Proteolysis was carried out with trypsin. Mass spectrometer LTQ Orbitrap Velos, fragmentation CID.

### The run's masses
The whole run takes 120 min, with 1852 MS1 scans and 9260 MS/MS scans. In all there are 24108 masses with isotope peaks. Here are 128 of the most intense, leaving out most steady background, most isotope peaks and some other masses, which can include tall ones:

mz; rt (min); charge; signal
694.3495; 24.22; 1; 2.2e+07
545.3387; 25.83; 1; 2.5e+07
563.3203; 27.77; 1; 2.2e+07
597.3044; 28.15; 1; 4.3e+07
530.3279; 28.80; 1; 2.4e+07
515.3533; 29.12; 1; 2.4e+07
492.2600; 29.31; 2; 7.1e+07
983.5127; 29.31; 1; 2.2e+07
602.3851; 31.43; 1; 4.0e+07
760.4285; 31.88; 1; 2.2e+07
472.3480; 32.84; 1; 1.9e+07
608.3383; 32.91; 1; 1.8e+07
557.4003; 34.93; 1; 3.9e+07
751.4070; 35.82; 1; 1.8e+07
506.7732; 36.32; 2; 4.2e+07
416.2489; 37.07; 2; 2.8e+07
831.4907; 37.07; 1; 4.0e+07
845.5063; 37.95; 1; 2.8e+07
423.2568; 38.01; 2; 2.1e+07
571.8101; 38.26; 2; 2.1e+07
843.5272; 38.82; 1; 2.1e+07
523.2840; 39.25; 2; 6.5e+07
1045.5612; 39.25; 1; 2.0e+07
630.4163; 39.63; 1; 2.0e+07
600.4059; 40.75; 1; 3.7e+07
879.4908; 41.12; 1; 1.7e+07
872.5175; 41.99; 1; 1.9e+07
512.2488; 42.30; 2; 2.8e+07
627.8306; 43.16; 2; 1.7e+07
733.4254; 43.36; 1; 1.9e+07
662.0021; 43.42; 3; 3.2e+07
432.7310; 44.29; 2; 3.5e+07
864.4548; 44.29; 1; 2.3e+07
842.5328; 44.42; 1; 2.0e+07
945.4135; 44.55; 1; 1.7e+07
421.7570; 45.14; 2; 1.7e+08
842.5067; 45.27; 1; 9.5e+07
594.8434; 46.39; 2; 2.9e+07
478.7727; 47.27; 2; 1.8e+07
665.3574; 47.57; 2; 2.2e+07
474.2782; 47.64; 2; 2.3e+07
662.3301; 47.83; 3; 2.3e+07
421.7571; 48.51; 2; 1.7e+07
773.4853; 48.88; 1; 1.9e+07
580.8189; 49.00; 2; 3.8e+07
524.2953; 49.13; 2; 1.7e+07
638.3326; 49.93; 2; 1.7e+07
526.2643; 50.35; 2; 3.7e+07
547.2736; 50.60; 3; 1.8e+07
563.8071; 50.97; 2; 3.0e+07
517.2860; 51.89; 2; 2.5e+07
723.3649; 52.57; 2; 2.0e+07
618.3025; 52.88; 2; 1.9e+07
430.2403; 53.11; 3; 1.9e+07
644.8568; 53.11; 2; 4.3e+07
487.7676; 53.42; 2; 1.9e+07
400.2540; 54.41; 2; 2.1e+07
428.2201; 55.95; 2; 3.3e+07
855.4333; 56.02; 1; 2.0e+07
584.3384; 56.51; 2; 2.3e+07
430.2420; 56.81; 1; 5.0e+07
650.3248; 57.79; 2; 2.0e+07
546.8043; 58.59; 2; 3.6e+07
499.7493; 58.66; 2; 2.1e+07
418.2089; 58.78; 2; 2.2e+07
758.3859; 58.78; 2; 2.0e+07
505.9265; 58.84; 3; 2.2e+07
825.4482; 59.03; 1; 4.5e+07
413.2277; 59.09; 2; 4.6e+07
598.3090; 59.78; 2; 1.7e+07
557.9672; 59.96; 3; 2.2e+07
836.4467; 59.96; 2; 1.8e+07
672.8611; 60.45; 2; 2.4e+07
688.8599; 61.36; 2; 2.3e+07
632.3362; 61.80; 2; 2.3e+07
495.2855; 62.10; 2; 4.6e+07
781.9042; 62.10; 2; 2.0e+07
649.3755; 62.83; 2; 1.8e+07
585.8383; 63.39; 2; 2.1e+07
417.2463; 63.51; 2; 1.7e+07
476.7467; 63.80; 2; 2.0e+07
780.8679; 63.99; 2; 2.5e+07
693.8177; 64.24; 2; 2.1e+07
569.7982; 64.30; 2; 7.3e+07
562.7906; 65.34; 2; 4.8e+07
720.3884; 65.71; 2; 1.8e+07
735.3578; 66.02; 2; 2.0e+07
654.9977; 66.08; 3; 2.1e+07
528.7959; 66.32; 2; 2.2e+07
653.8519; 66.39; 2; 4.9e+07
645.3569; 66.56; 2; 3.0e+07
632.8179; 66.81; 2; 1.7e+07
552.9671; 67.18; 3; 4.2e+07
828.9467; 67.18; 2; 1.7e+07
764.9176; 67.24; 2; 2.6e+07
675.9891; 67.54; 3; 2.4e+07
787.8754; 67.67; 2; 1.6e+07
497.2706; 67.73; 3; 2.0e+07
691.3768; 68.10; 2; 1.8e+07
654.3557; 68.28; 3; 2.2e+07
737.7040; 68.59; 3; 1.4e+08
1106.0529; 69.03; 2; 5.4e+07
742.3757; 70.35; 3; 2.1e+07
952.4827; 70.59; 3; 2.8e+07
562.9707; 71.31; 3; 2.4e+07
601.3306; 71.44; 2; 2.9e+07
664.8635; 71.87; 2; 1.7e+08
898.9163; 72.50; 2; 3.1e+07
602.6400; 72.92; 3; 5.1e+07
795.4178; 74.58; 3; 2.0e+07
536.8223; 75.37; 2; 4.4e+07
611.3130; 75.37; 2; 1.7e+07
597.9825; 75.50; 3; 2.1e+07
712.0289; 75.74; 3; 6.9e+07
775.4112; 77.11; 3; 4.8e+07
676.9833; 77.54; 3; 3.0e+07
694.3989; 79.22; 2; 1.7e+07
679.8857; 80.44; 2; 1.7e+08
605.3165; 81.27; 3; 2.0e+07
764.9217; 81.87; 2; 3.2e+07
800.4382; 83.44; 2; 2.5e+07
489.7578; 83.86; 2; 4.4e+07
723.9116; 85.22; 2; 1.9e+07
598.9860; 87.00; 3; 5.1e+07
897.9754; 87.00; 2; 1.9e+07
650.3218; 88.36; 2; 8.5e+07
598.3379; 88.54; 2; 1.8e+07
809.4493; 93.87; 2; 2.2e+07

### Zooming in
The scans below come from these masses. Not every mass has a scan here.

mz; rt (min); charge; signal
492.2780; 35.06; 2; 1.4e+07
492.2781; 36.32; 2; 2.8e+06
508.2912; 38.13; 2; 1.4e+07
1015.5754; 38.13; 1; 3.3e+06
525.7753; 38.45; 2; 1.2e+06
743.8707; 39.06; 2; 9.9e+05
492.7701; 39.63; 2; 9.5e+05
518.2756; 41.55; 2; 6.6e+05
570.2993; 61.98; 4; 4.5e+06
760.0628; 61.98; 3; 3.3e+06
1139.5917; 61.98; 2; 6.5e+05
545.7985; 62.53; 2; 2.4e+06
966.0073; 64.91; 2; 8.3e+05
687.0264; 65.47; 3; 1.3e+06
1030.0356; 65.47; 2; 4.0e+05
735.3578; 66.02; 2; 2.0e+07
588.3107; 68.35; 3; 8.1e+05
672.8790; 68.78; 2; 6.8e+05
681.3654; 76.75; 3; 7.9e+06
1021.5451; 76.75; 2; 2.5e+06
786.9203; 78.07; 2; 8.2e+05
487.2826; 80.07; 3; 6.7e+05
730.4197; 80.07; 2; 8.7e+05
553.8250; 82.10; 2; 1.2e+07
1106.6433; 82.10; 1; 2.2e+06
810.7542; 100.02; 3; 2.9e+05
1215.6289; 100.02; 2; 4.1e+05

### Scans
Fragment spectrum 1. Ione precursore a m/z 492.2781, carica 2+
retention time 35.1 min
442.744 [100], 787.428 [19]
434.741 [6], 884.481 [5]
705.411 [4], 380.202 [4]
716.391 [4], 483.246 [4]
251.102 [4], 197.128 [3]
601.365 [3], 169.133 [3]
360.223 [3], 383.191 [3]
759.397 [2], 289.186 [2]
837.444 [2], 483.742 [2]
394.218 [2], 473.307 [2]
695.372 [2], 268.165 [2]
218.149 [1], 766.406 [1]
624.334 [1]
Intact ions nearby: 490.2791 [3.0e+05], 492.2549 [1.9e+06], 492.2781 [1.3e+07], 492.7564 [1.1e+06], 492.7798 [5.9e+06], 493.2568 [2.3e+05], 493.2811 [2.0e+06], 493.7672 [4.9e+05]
What each peak is:
a2	169.133
b2	197.128
y2	218.149
b3	268.165
y3	289.186
y4	360.223
b4	383.191
y8(2+)	394.218
y9(2+)	442.744
y5	473.307
y6	601.365
b6	624.334
b7	695.372
y7	716.391
b8	766.406
y8	787.428
b9	837.444
y9	884.481
Peptide matches:
1. VPADQIAAAK 50%
2. VPADQLAAAK 50%

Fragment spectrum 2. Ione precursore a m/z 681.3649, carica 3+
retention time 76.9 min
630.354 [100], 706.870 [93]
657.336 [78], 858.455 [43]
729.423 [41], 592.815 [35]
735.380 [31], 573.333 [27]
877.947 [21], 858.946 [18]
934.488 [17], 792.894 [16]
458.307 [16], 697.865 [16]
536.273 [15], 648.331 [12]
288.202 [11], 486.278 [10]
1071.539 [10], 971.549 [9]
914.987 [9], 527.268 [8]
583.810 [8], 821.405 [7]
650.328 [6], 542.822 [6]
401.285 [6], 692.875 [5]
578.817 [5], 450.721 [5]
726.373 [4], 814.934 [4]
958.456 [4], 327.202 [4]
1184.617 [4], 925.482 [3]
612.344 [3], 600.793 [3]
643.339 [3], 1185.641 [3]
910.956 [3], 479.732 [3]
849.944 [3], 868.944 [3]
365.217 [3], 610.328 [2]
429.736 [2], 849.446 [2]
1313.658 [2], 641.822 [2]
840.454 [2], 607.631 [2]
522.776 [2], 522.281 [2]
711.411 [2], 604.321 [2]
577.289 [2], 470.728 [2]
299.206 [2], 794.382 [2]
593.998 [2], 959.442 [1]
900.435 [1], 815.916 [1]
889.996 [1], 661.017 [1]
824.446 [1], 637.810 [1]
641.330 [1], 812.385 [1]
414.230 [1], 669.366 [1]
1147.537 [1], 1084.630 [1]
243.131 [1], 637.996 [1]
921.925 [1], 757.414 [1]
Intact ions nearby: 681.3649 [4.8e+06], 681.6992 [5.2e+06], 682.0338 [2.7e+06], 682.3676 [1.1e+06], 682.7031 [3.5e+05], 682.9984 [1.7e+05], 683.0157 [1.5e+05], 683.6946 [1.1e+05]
What each peak is:
internal-LE	243.131
y2	288.202
a4	299.206
b4	327.202
y7(2+)	365.217
y3	401.285
b5	414.230
y8(2+)	429.736
y4	458.307
b10-18(2+)	470.728
b10(2+)	479.732
y9(2+)	486.278
b11-18(2+)	527.268
b11(2+)	536.273
y10(2+)	542.822
y5	573.333
b12-18(2+)	583.810
b12(2+)	592.815
y17(3+)	610.328
y6-18	612.344
y6	630.354
b13-18(2+)	648.331
b13(2+)	657.336
b14-18(2+)	697.865
b14(2+)	706.870
y7-18	711.411
b15-18(2+)	726.373
y7	729.423
b15(2+)	735.380
y14(2+)	757.414
b16(2+)	792.894
y15(2+)	814.934
b17(2+)	821.405
y8-18	840.454
y16-18(2+)	849.446
y16-18(2+) iso1	849.944
b18-18(2+)	868.944
b18(2+)	877.947
y17(2+)	914.987
b19-18(2+)	925.482
b19(2+)	934.488
b10	958.456
y9	971.549
b11	1071.539
y10	1084.630
b12	1184.617
b13	1313.658
Peptide matches:
1. GGVISDDRGTILEVGDGIIR 99%

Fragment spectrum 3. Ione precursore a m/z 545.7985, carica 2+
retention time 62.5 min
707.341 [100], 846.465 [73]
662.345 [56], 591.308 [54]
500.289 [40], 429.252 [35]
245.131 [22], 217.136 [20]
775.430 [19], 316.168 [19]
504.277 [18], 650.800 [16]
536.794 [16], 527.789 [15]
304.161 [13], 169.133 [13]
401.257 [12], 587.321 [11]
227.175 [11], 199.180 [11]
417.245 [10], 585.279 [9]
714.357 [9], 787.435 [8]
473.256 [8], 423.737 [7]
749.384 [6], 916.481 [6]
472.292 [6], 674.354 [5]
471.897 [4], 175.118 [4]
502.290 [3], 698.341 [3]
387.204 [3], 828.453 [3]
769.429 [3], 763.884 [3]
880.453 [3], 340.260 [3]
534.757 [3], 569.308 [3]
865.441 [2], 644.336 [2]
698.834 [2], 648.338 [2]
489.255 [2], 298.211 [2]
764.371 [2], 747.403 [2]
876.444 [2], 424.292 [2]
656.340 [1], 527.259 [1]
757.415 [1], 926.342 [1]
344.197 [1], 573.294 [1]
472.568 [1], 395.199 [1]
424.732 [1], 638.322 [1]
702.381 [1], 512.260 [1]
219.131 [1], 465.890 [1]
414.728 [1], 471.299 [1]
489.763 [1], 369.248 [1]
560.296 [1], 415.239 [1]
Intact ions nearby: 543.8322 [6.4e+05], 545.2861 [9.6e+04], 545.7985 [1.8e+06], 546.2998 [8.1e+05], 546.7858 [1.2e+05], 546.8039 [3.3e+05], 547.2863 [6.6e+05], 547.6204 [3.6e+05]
What each peak is:
y1	175.118
a2	217.136
b2	245.131
y2	304.161
b3	316.168
internal-MALA	387.204
a4	401.257
y8-18(2+)	414.728
y3	417.245
y8(2+)	423.737
b4	429.252
a5	472.292
y9(2+)	489.255
b5	500.289
y4	504.277
parent-18(2+)	536.794
b6-18	569.308
y5-18	573.294
b6	587.321
y5	591.308
y6-18	644.336
b7-18	656.340
y6	662.345
b7	674.354
y7-18	757.415
b8-18	769.429
y7	775.430
b8	787.435
y8-18	828.453
y8	846.465
b9	916.481
Peptide matches:
1. LMALASSLER 99%

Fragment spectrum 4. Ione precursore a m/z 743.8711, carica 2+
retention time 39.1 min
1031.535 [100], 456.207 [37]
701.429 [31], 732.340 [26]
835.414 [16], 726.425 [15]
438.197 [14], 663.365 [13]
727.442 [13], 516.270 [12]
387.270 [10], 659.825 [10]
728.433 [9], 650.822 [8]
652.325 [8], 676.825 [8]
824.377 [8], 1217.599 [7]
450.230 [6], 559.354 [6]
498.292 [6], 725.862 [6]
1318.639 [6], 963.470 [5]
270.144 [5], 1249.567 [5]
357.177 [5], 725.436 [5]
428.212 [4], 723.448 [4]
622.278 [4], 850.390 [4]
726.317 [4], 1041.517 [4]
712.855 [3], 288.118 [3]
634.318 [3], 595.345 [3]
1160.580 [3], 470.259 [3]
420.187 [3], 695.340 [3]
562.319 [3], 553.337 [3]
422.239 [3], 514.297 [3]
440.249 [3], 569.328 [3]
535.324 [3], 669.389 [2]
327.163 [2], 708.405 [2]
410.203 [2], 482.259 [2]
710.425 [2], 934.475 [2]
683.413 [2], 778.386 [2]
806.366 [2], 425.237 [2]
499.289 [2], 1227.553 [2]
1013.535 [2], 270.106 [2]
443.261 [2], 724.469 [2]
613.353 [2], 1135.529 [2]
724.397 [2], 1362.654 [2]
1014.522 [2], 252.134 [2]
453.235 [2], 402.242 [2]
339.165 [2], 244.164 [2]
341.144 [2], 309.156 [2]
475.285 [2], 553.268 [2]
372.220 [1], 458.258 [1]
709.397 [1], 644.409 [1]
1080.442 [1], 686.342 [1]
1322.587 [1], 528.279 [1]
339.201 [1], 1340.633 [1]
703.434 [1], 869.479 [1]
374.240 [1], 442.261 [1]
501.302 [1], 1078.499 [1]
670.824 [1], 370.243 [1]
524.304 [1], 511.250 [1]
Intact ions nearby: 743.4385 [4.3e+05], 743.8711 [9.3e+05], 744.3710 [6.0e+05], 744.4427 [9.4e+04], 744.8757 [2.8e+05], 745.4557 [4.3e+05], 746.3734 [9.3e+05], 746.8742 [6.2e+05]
What each peak is:
b3-18	252.134
internal-TGE-18	270.106
b3	270.144
internal-TGE	288.118
b4-18	309.156
b4	327.163
y3	374.240
a5	428.212
b5-18	438.197
b5	456.207
y4-17	458.258
y4	475.285
y10(2+)	516.270
b6	553.268
y5	562.319
b7-18	634.318
y13-18(2+)	650.822
b7	652.325
y13(2+)	659.825
y6	663.365
y14-18(2+)	686.342
y14(2+)	695.340
y7	778.386
b9-18	806.366
b9	824.377
y8	835.414
y9	934.475
y10-18	1013.535
y10-17	1014.522
y10	1031.535
y11	1160.580
y12	1217.599
b13	1227.553
y13	1318.639
b14	1340.633
Peptide matches:
1. PATGEPVGDTSTNLK 99%

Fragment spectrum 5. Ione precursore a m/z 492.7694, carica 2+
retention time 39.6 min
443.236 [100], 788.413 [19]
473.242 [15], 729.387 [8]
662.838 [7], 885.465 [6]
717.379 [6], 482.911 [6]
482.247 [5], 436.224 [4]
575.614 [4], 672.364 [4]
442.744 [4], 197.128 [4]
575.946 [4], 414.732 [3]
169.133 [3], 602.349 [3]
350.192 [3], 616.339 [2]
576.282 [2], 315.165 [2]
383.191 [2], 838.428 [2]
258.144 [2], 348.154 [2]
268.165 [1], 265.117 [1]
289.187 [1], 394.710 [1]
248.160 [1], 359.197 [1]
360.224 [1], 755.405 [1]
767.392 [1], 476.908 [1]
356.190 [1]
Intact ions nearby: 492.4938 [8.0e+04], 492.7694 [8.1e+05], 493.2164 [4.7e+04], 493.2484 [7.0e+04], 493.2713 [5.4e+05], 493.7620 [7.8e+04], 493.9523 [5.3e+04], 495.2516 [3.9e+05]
What each peak is:
a2	169.133
b2	197.128
b3	268.165
y3	289.187
y4	360.224
b4	383.191
y8(2+)	394.710
y9(2+)	443.236
y6	602.349
y7	717.379
b8	767.392
y8	788.413
b9	838.428
y9	885.465
Peptide matches:
1. VPADQ[Deamidated]LAAAK 65%
2. VPADQ[Deamidated]IAAAK 30%

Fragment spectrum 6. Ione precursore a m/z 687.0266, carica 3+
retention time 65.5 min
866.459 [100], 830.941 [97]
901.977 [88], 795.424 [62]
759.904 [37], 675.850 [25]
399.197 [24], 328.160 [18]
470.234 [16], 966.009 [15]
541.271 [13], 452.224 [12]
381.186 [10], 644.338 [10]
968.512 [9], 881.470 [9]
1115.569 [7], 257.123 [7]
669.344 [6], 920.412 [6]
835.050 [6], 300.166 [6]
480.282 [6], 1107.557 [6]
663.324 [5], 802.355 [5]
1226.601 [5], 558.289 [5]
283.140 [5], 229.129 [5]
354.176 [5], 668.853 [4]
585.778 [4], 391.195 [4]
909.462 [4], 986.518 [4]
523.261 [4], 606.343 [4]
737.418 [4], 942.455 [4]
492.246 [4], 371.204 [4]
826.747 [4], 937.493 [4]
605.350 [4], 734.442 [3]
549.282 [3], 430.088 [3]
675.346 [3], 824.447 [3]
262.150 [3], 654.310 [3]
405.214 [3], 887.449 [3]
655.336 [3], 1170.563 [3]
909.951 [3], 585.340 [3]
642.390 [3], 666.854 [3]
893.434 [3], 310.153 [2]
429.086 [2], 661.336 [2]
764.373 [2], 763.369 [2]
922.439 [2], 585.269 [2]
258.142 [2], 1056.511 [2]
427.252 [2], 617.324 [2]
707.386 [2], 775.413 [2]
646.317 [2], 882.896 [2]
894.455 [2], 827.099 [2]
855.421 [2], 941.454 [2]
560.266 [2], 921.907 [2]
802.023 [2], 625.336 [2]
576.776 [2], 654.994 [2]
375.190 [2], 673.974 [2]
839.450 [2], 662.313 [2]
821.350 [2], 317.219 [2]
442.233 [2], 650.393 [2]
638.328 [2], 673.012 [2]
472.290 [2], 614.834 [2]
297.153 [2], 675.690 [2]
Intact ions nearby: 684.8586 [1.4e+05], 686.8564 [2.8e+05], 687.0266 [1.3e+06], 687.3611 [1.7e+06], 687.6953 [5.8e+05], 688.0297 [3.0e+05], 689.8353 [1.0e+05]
What each peak is:
a4	229.129
b4	257.123
internal-EK	258.142
a5	300.166
b5-18	310.153
b5	328.160
a6	371.204
b6-18	381.186
b6	399.197
b7-18	452.224
b7	470.234
b8-18	523.261
b8	541.271
y18(3+)	625.336
b9	638.328
y19(3+)	644.338
b15-18(2+)	654.310
b15(2+)	663.324
y11-18(2+)	666.854
y6	734.442
y13(2+)	759.904
y14(2+)	795.424
y15(2+)	830.941
y16(2+)	866.459
y17(2+)	901.977
y18(2+)	937.493
y19(2+)	966.009
Peptide matches:
1. GAGAAAAAPAEEKTEFDVILK 99%

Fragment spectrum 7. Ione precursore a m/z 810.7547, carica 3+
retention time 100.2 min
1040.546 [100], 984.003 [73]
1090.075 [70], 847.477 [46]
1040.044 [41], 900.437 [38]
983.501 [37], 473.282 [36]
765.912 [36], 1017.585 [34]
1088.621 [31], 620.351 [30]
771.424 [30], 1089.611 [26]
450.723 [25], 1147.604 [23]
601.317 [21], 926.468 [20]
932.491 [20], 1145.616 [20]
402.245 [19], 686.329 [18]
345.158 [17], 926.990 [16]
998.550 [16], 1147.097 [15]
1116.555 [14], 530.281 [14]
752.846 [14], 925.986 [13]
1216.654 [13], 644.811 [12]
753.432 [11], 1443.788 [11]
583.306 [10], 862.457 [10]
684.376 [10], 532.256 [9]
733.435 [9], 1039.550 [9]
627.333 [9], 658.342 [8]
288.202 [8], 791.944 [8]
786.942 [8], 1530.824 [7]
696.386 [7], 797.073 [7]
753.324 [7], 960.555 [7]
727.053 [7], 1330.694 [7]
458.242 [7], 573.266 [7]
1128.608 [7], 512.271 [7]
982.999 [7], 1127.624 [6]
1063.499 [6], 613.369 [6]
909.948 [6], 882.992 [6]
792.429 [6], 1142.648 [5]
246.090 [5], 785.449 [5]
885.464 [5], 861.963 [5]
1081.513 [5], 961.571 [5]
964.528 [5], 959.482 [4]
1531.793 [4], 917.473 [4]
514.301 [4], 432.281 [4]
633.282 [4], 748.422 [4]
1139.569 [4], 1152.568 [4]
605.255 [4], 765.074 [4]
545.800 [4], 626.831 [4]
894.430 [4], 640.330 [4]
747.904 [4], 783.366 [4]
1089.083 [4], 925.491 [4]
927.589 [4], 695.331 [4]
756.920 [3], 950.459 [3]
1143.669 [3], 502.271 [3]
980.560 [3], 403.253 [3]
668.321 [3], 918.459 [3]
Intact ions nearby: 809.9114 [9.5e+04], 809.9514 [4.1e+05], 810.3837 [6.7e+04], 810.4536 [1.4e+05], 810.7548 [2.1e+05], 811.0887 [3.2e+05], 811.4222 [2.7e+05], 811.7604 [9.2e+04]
What each peak is:
y8(2+)	450.723
b5	514.301
y9(2+)	532.256
b6	613.369
y5	633.282
y12(2+)	644.811
y13-18(2+)	686.329
y13(2+)	695.331
y14(2+)	752.846
y8	900.437
y18-17(2+)	950.459
y9	1063.499
b11	1142.648
b15	1530.824
Peptide matches:
1. FGLPVVSLIDTPGAYPGIEAEER 90%

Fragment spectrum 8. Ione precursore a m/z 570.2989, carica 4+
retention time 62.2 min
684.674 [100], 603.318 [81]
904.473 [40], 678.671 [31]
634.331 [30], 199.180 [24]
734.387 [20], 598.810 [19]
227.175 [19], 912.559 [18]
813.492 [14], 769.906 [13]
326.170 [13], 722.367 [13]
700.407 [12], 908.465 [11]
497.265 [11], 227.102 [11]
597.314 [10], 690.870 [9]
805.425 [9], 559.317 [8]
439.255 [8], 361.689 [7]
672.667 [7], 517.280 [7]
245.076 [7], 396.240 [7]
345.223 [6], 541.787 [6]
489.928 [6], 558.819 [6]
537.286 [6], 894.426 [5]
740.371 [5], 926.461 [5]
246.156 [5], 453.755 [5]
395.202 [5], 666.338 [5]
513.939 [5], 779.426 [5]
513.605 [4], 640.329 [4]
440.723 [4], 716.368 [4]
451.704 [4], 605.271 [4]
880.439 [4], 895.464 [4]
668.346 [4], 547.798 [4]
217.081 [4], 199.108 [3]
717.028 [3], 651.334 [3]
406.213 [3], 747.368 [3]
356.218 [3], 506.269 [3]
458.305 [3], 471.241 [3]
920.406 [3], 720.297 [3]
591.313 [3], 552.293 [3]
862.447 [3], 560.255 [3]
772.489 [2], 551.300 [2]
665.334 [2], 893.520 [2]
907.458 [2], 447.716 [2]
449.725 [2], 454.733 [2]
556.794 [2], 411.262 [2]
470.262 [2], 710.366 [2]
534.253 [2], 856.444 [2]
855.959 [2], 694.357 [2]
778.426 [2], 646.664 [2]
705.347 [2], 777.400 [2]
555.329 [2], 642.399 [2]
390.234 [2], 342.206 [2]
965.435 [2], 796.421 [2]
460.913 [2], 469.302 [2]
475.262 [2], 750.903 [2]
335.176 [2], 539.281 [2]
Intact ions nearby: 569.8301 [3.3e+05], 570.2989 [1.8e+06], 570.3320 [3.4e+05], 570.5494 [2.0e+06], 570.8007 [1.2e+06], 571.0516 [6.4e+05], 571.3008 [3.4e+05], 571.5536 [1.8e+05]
What each peak is:
internal-PT	199.108
a2	199.180
internal-N[Deamidated]E-28	217.081
internal-EP	227.102
b2	227.175
internal-N[Deamidated]E	245.076
b3	342.206
y12(3+)	460.913
b4	471.241
y13(3+)	489.928
y14(3+)	513.605
y14(3+) iso1	513.939
y9(2+)	517.280
y15(3+)	537.286
y10(2+)	598.810
y17(3+)	603.318
y11(2+)	634.331
b6-18	651.334
b19(3+)	668.346
y19(3+)	684.674
y12(2+)	690.870
y20(3+)	722.367
y13(2+)	734.387
y14(2+)	769.906
y15-18(2+)	796.421
y15(2+)	805.425
b9-18	880.439
y17-18(2+)	895.464
y17(2+)	904.473
Peptide matches:
1. IIN[Deamidated]EPTAASLAYGLDSKKEEK 98%

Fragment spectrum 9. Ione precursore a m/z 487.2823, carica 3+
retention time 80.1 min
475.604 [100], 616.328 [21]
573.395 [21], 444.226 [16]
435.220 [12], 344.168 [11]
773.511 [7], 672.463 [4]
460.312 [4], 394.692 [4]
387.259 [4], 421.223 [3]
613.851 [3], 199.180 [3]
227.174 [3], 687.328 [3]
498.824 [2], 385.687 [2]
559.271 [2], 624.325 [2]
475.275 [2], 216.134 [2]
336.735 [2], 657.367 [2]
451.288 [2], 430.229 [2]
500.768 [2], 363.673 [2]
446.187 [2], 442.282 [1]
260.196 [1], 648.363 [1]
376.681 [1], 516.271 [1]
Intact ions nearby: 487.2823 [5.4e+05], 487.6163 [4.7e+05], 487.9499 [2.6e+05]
What each peak is:
internal-IL-28	199.180
b2	216.134
internal-IL	227.174
y2	260.196
y6(2+)	336.735
b6(2+)	344.168
b7-18(2+)	385.687
y7(2+)	387.259
b7(2+)	394.692
b8-18(2+)	435.220
y8-18(2+)	442.282
b8(2+)	444.226
b4	446.187
y8(2+)	451.288
y4	460.312
y9-18(2+)	498.824
b9(2+)	500.768
b5	559.271
y5	573.395
y11-18(2+)	613.851
b12-18(2+)	648.363
b12(2+)	657.367
y6	672.463
b6	687.328
y7	773.511
Peptide matches:
1. SKDDLQTVISILK 99%

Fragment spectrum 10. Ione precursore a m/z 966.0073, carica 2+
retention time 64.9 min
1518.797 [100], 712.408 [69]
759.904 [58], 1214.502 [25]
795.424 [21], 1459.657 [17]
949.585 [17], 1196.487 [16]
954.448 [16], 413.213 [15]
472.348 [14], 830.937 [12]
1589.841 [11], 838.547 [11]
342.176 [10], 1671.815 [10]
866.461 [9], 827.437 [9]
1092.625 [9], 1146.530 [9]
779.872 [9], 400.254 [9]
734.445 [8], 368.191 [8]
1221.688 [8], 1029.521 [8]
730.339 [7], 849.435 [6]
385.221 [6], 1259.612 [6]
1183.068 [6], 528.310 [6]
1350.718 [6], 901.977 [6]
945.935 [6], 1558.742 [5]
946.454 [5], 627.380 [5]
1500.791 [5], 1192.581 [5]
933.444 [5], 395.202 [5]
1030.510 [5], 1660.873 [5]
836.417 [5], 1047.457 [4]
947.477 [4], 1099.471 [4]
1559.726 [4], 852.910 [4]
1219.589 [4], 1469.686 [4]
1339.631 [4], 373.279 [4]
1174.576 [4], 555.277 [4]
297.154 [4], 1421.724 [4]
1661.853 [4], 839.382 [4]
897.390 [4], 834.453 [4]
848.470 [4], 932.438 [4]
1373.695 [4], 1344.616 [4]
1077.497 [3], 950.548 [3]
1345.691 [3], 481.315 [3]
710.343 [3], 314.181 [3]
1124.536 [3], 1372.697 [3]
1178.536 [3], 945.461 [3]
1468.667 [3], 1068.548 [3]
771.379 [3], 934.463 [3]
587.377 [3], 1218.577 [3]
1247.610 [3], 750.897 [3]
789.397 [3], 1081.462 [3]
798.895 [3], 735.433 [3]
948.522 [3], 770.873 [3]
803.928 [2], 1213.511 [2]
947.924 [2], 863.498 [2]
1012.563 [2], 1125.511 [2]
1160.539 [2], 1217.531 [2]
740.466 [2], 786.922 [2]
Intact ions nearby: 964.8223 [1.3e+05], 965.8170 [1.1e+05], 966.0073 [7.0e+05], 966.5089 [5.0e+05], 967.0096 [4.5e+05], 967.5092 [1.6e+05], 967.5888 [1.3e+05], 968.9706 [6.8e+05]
Compared with scan 6, the neutral mass is about 128.06 Da lighter. Shared peaks include that scan's y6, y13(2+), y14(2+), y15(2+), y16(2+) and y17(2+). Moved by the same mass: that scan's b7 to 342.176 (b5 here), b8 to 413.213 (b6 here).
What each peak is:
a5	314.181
b5	342.176
y3	373.279
a6	385.221
b6-18	395.202
b6	413.213
y4	472.348
internal-PAEEK	555.277
y5	587.377
b9	710.343
b15(2+)	730.339
y6	734.445
y13-18(2+)	750.897
y13(2+)	759.904
b16-18(2+)	770.873
b16-18(2+) iso1	771.379
b16(2+)	779.872
y14-17(2+)	786.922
y14(2+)	795.424
y15(2+)	830.937
b17(2+)	836.417
b10	839.382
y7	863.498
y16(2+)	866.461
y17(2+)	901.977
y9	1092.625
y10	1221.688
b14	1344.616
y11	1350.718
b15	1459.657
y13-18	1500.791
y13	1518.797
b16	1558.742
y14	1589.841
y15	1660.873
b17	1671.815
Peptide matches:
1. GAAAAAPAEEKTEFDVILK 99%

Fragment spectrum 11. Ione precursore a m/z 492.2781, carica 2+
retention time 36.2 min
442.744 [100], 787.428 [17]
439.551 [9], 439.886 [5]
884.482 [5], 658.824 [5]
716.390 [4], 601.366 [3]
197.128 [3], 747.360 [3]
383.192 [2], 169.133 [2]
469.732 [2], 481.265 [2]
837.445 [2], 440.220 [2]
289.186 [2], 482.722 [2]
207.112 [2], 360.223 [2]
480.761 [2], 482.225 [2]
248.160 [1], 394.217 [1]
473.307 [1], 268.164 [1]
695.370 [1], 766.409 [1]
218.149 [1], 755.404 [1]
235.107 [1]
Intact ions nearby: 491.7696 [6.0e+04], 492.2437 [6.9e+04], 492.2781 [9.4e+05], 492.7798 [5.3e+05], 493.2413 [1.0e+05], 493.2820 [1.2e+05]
What each peak is:
a2	169.133
b2	197.128
y2	218.149
b3	268.164
y3	289.186
y4	360.223
b4	383.192
y8(2+)	394.217
y9(2+)	442.744
y5	473.307
y6	601.366
b7	695.370
y7	716.390
b8	766.409
y8	787.428
b9	837.445
y9	884.482
Peptide matches:
1. VPADQIAAAK 50%
2. VPADQLAAAK 50%

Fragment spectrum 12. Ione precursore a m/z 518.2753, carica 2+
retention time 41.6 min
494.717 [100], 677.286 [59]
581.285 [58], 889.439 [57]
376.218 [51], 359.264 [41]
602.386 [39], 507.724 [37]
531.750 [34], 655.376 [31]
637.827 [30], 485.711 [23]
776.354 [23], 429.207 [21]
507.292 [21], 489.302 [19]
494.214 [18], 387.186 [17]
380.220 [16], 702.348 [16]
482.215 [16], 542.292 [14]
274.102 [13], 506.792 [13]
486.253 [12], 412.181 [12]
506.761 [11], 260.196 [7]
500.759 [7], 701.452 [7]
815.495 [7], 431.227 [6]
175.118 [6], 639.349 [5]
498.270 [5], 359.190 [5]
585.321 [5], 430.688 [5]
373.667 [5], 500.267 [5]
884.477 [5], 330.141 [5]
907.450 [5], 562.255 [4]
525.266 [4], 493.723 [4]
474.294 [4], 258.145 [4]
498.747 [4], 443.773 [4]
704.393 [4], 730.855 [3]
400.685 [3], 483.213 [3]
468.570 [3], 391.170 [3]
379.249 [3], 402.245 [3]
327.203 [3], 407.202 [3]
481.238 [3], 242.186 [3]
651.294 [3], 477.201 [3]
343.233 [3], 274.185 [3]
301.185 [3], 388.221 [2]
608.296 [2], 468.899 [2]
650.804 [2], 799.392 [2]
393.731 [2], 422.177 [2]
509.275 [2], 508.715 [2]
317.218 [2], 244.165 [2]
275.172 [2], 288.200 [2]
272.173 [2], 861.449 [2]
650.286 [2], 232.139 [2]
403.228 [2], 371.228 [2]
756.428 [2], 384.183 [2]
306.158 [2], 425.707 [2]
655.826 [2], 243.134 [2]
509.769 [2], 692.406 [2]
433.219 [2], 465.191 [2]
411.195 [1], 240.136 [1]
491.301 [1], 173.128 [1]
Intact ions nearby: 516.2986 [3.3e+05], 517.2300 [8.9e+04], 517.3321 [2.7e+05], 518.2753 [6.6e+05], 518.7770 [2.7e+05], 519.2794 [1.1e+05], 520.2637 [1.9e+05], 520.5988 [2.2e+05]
What each peak is:
y2-18	242.186
y2	260.196
b5-18(2+)	330.141
y3	359.264
y6(2+)	380.220
b3	433.219
y4	474.294
parent-18(2+)	509.275
b4	562.255
y5-18	585.321
b5	677.286
b6	776.354
a7	861.449
b7	889.439
Peptide matches:
1. FQ[Deamidated]REDVLK 98%

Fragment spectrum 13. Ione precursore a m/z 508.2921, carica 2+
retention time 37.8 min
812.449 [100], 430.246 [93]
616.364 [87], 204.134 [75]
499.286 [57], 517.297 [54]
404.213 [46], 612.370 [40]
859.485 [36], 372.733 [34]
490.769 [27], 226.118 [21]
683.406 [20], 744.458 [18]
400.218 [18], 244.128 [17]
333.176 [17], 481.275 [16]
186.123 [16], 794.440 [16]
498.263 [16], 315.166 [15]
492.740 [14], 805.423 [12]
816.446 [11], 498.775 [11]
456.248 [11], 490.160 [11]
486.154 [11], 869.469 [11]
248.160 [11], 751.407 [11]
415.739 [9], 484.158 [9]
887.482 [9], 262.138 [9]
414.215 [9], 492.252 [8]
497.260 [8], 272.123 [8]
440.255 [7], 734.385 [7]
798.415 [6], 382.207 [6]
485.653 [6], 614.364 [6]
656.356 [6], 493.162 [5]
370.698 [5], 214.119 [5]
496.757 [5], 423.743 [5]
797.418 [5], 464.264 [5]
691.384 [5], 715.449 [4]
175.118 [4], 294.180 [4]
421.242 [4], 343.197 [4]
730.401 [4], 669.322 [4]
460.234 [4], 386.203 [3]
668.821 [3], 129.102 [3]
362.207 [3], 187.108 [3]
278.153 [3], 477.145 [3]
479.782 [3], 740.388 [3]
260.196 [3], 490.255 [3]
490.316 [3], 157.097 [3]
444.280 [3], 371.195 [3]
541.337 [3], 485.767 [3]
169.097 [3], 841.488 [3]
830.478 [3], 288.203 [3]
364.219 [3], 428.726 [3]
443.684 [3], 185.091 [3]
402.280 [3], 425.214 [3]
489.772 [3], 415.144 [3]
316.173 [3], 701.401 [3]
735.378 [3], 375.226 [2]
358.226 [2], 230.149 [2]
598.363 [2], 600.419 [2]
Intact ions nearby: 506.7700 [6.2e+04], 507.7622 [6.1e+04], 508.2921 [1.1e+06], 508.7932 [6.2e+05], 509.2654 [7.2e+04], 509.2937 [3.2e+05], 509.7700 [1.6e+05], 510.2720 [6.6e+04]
What each peak is:
a2	129.102
b2	157.097
y2-18	186.123
y2-17	187.108
y2	204.134
a3	244.128
b3	272.123
y3-18	315.166
y3	333.176
internal-VDK	343.197
y7-17(2+)	364.219
y7(2+)	372.733
b4-18	382.207
y4-18	386.203
b4	400.218
y4	404.213
y8-18(2+)	421.242
y8(2+)	430.246
y9(2+)	479.782
b5-18	481.275
b5	499.286
y5	517.297
b6	612.370
y6	616.364
b7	683.406
y7	744.458
b8-18	794.440
b8	812.449
y8	859.485
b9	869.469
Peptide matches:
1. GVDKVLAEGK 99%

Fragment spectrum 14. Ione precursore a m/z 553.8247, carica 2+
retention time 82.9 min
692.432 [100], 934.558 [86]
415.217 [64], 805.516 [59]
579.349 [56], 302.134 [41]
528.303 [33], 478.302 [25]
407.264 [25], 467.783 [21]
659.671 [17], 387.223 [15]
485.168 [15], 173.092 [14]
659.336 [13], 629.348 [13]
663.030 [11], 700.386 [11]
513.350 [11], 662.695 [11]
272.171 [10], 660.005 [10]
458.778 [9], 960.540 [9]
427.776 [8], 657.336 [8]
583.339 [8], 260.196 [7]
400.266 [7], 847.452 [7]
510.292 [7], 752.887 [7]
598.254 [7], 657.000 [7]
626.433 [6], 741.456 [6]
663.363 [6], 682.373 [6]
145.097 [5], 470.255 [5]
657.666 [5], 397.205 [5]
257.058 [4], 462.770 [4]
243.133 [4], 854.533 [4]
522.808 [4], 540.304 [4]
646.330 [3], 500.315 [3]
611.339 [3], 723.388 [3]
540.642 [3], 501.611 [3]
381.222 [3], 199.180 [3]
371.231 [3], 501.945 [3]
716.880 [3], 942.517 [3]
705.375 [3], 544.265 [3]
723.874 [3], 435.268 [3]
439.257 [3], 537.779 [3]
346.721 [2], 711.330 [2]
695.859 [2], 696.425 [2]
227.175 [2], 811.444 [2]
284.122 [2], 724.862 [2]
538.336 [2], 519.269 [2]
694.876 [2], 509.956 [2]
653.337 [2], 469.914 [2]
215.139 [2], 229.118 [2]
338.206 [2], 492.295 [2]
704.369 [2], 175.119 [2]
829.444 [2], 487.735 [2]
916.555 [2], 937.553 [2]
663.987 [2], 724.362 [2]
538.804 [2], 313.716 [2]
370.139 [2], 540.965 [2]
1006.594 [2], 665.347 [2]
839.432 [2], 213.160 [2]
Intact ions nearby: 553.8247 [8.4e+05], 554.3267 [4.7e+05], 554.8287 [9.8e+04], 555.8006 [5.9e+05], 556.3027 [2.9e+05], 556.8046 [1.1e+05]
What each peak is:
a2	145.097
b2	173.092
internal-II-28	199.180
internal-IT	215.139
internal-II	227.175
internal-EI	243.133
y2	260.196
b3-18	284.122
b3	302.134
y6-17(2+)	338.206
y6(2+)	346.721
a4	387.223
b4-18	397.205
y3	407.264
b4	415.217
y8-18(2+)	458.778
y8(2+)	467.783
y4	478.302
b5-18	510.292
b5	528.303
y5	579.349
b6-18	611.339
b6	629.348
b7-18	682.373
y6	692.432
b7	700.386
y7	805.516
b8-18	829.444
b8	847.452
y8-18	916.555
y8	934.558
b9	960.540
Peptide matches:
1. TAEIITAFLK 99%

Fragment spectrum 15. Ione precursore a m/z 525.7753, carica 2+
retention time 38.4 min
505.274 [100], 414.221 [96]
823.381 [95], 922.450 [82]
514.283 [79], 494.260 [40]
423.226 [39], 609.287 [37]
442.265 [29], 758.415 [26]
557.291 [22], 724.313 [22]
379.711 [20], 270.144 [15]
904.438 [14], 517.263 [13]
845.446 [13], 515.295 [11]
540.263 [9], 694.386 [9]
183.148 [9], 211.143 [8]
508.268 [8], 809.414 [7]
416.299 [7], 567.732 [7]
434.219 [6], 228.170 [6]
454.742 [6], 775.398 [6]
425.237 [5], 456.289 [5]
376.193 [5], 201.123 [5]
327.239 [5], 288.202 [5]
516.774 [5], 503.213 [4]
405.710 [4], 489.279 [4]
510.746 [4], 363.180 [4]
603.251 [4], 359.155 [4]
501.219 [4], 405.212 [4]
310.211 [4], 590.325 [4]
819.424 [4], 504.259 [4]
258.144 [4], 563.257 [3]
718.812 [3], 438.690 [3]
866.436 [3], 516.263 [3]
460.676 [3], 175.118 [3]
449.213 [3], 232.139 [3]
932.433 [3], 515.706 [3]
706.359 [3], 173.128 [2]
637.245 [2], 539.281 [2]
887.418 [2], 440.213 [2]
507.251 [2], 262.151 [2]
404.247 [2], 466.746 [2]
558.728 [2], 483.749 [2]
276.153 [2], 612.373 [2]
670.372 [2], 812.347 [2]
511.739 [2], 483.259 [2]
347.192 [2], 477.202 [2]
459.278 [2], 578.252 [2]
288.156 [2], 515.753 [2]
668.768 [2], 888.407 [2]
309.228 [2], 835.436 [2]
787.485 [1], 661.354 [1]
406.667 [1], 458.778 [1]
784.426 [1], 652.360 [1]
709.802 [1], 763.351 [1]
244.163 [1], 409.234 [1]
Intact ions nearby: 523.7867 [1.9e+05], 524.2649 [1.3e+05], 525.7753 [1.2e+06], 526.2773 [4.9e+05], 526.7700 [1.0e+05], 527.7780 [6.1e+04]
What each peak is:
b2-17	211.143
b2	228.170
y2-18	258.144
b5-18(2+)	270.144
y2	276.153
b3-18	309.228
b3-17	310.211
b3	327.239
y3	347.192
b4-17	425.237
b4	442.265
y4	494.260
parent-18(2+)	516.774
parent-17(2+)	517.263
b5-18	539.281
b5-17	540.263
b5	557.291
y5	609.287
y6	724.313
b7	775.398
y7	823.381
b8-17	887.418
b8	904.438
y8	922.450
Peptide matches:
1. KVVN[Deamidated]DFAQ[Deamidated]K 99%

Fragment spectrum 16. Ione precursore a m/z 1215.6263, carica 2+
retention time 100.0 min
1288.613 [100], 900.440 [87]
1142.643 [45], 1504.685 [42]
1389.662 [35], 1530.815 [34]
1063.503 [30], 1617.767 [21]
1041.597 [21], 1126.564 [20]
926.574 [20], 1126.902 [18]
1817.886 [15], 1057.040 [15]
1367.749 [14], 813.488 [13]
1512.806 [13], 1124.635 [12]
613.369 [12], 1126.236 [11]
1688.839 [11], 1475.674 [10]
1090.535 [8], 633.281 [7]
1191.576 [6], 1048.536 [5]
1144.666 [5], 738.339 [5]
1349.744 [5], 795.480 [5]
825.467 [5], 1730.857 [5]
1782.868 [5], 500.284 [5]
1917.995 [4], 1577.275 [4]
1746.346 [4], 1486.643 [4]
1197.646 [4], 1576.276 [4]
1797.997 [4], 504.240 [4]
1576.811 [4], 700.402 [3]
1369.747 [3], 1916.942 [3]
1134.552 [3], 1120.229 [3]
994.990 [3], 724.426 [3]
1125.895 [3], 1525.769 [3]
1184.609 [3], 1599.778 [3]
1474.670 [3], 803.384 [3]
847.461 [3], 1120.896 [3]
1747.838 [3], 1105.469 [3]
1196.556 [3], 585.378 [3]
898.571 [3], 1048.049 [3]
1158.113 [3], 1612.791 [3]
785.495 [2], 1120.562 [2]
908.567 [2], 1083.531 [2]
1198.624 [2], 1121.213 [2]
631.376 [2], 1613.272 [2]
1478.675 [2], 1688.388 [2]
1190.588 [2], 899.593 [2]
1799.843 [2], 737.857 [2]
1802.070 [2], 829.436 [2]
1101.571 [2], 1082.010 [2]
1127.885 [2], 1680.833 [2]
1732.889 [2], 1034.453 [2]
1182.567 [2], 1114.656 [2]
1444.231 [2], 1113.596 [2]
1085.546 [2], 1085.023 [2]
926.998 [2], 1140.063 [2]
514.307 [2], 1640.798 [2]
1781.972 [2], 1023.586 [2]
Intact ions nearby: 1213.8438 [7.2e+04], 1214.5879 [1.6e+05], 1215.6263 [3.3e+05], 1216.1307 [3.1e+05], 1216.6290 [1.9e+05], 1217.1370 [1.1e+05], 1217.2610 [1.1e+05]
The same neutral mass as scan 7, in a different charge state and at about the same time. Recurring here: scan 7's b5, b6, b11, b15, y5, y8 and y9.
What each peak is:
y4	504.240
b5	514.307
a6	585.378
b6	613.369
y5	633.281
b7	700.402
a8	785.495
b8-18	795.480
y7	803.384
b8	813.488
a9	898.571
y8	900.440
b9-18	908.567
b9	926.574
b10-18	1023.586
b10	1041.597
y20-18(2+)	1048.049
y20-17(2+)	1048.536
y20(2+)	1057.040
y9	1063.503
y21(2+)	1113.596
b11-18	1124.635
y10	1134.552
b11	1142.643
y11	1191.576
y12	1288.613
b14-18	1349.744
b14	1367.749
y13	1389.662
y14	1504.685
b15-18	1512.806
b15	1530.815
y15-18	1599.778
y15	1617.767
y16	1730.857
b18	1797.997
y17	1817.886
y18	1916.942
Peptide matches:
1. FGLPVVSLIDTPGAYPGIEAEER 99%

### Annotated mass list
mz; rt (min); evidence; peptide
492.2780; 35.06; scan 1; VPADQIAAAK (I or L uncertain)
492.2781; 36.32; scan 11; VPADQIAAAK (I or L uncertain)
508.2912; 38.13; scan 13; GVDKVLAEGK
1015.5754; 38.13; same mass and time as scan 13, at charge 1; GVDKVLAEGK
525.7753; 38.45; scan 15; KVVN[Deamidated]DFAQ[Deamidated]K
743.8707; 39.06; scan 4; PATGEPVGDTSTNLK
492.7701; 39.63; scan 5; VPADQ[Deamidated]LAAAK (I or L uncertain)
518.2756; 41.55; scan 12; FQ[Deamidated]REDVLK
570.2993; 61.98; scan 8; IIN[Deamidated]EPTAASLAYGLDSKKEEK
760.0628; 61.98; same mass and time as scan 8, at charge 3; IIN[Deamidated]EPTAASLAYGLDSKKEEK
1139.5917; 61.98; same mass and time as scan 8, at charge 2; IIN[Deamidated]EPTAASLAYGLDSKKEEK
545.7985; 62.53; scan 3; LMALASSLER
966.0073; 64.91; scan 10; GAAAAAPAEEKTEFDVILK
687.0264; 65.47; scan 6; GAGAAAAAPAEEKTEFDVILK
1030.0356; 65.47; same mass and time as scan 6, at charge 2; GAGAAAAAPAEEKTEFDVILK
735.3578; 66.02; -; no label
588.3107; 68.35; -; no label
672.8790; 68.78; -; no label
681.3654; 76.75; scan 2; GGVISDDRGTILEVGDGIIR
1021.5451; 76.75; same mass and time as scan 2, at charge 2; GGVISDDRGTILEVGDGIIR
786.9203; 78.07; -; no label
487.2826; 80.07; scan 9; SKDDLQTVISILK
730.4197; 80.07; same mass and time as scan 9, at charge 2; SKDDLQTVISILK
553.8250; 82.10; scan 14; TAEIITAFLK
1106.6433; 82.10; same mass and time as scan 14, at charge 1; TAEIITAFLK
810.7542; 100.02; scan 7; FGLPVVSLIDTPGAYPGIEAEER
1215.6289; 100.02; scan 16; FGLPVVSLIDTPGAYPGIEAEER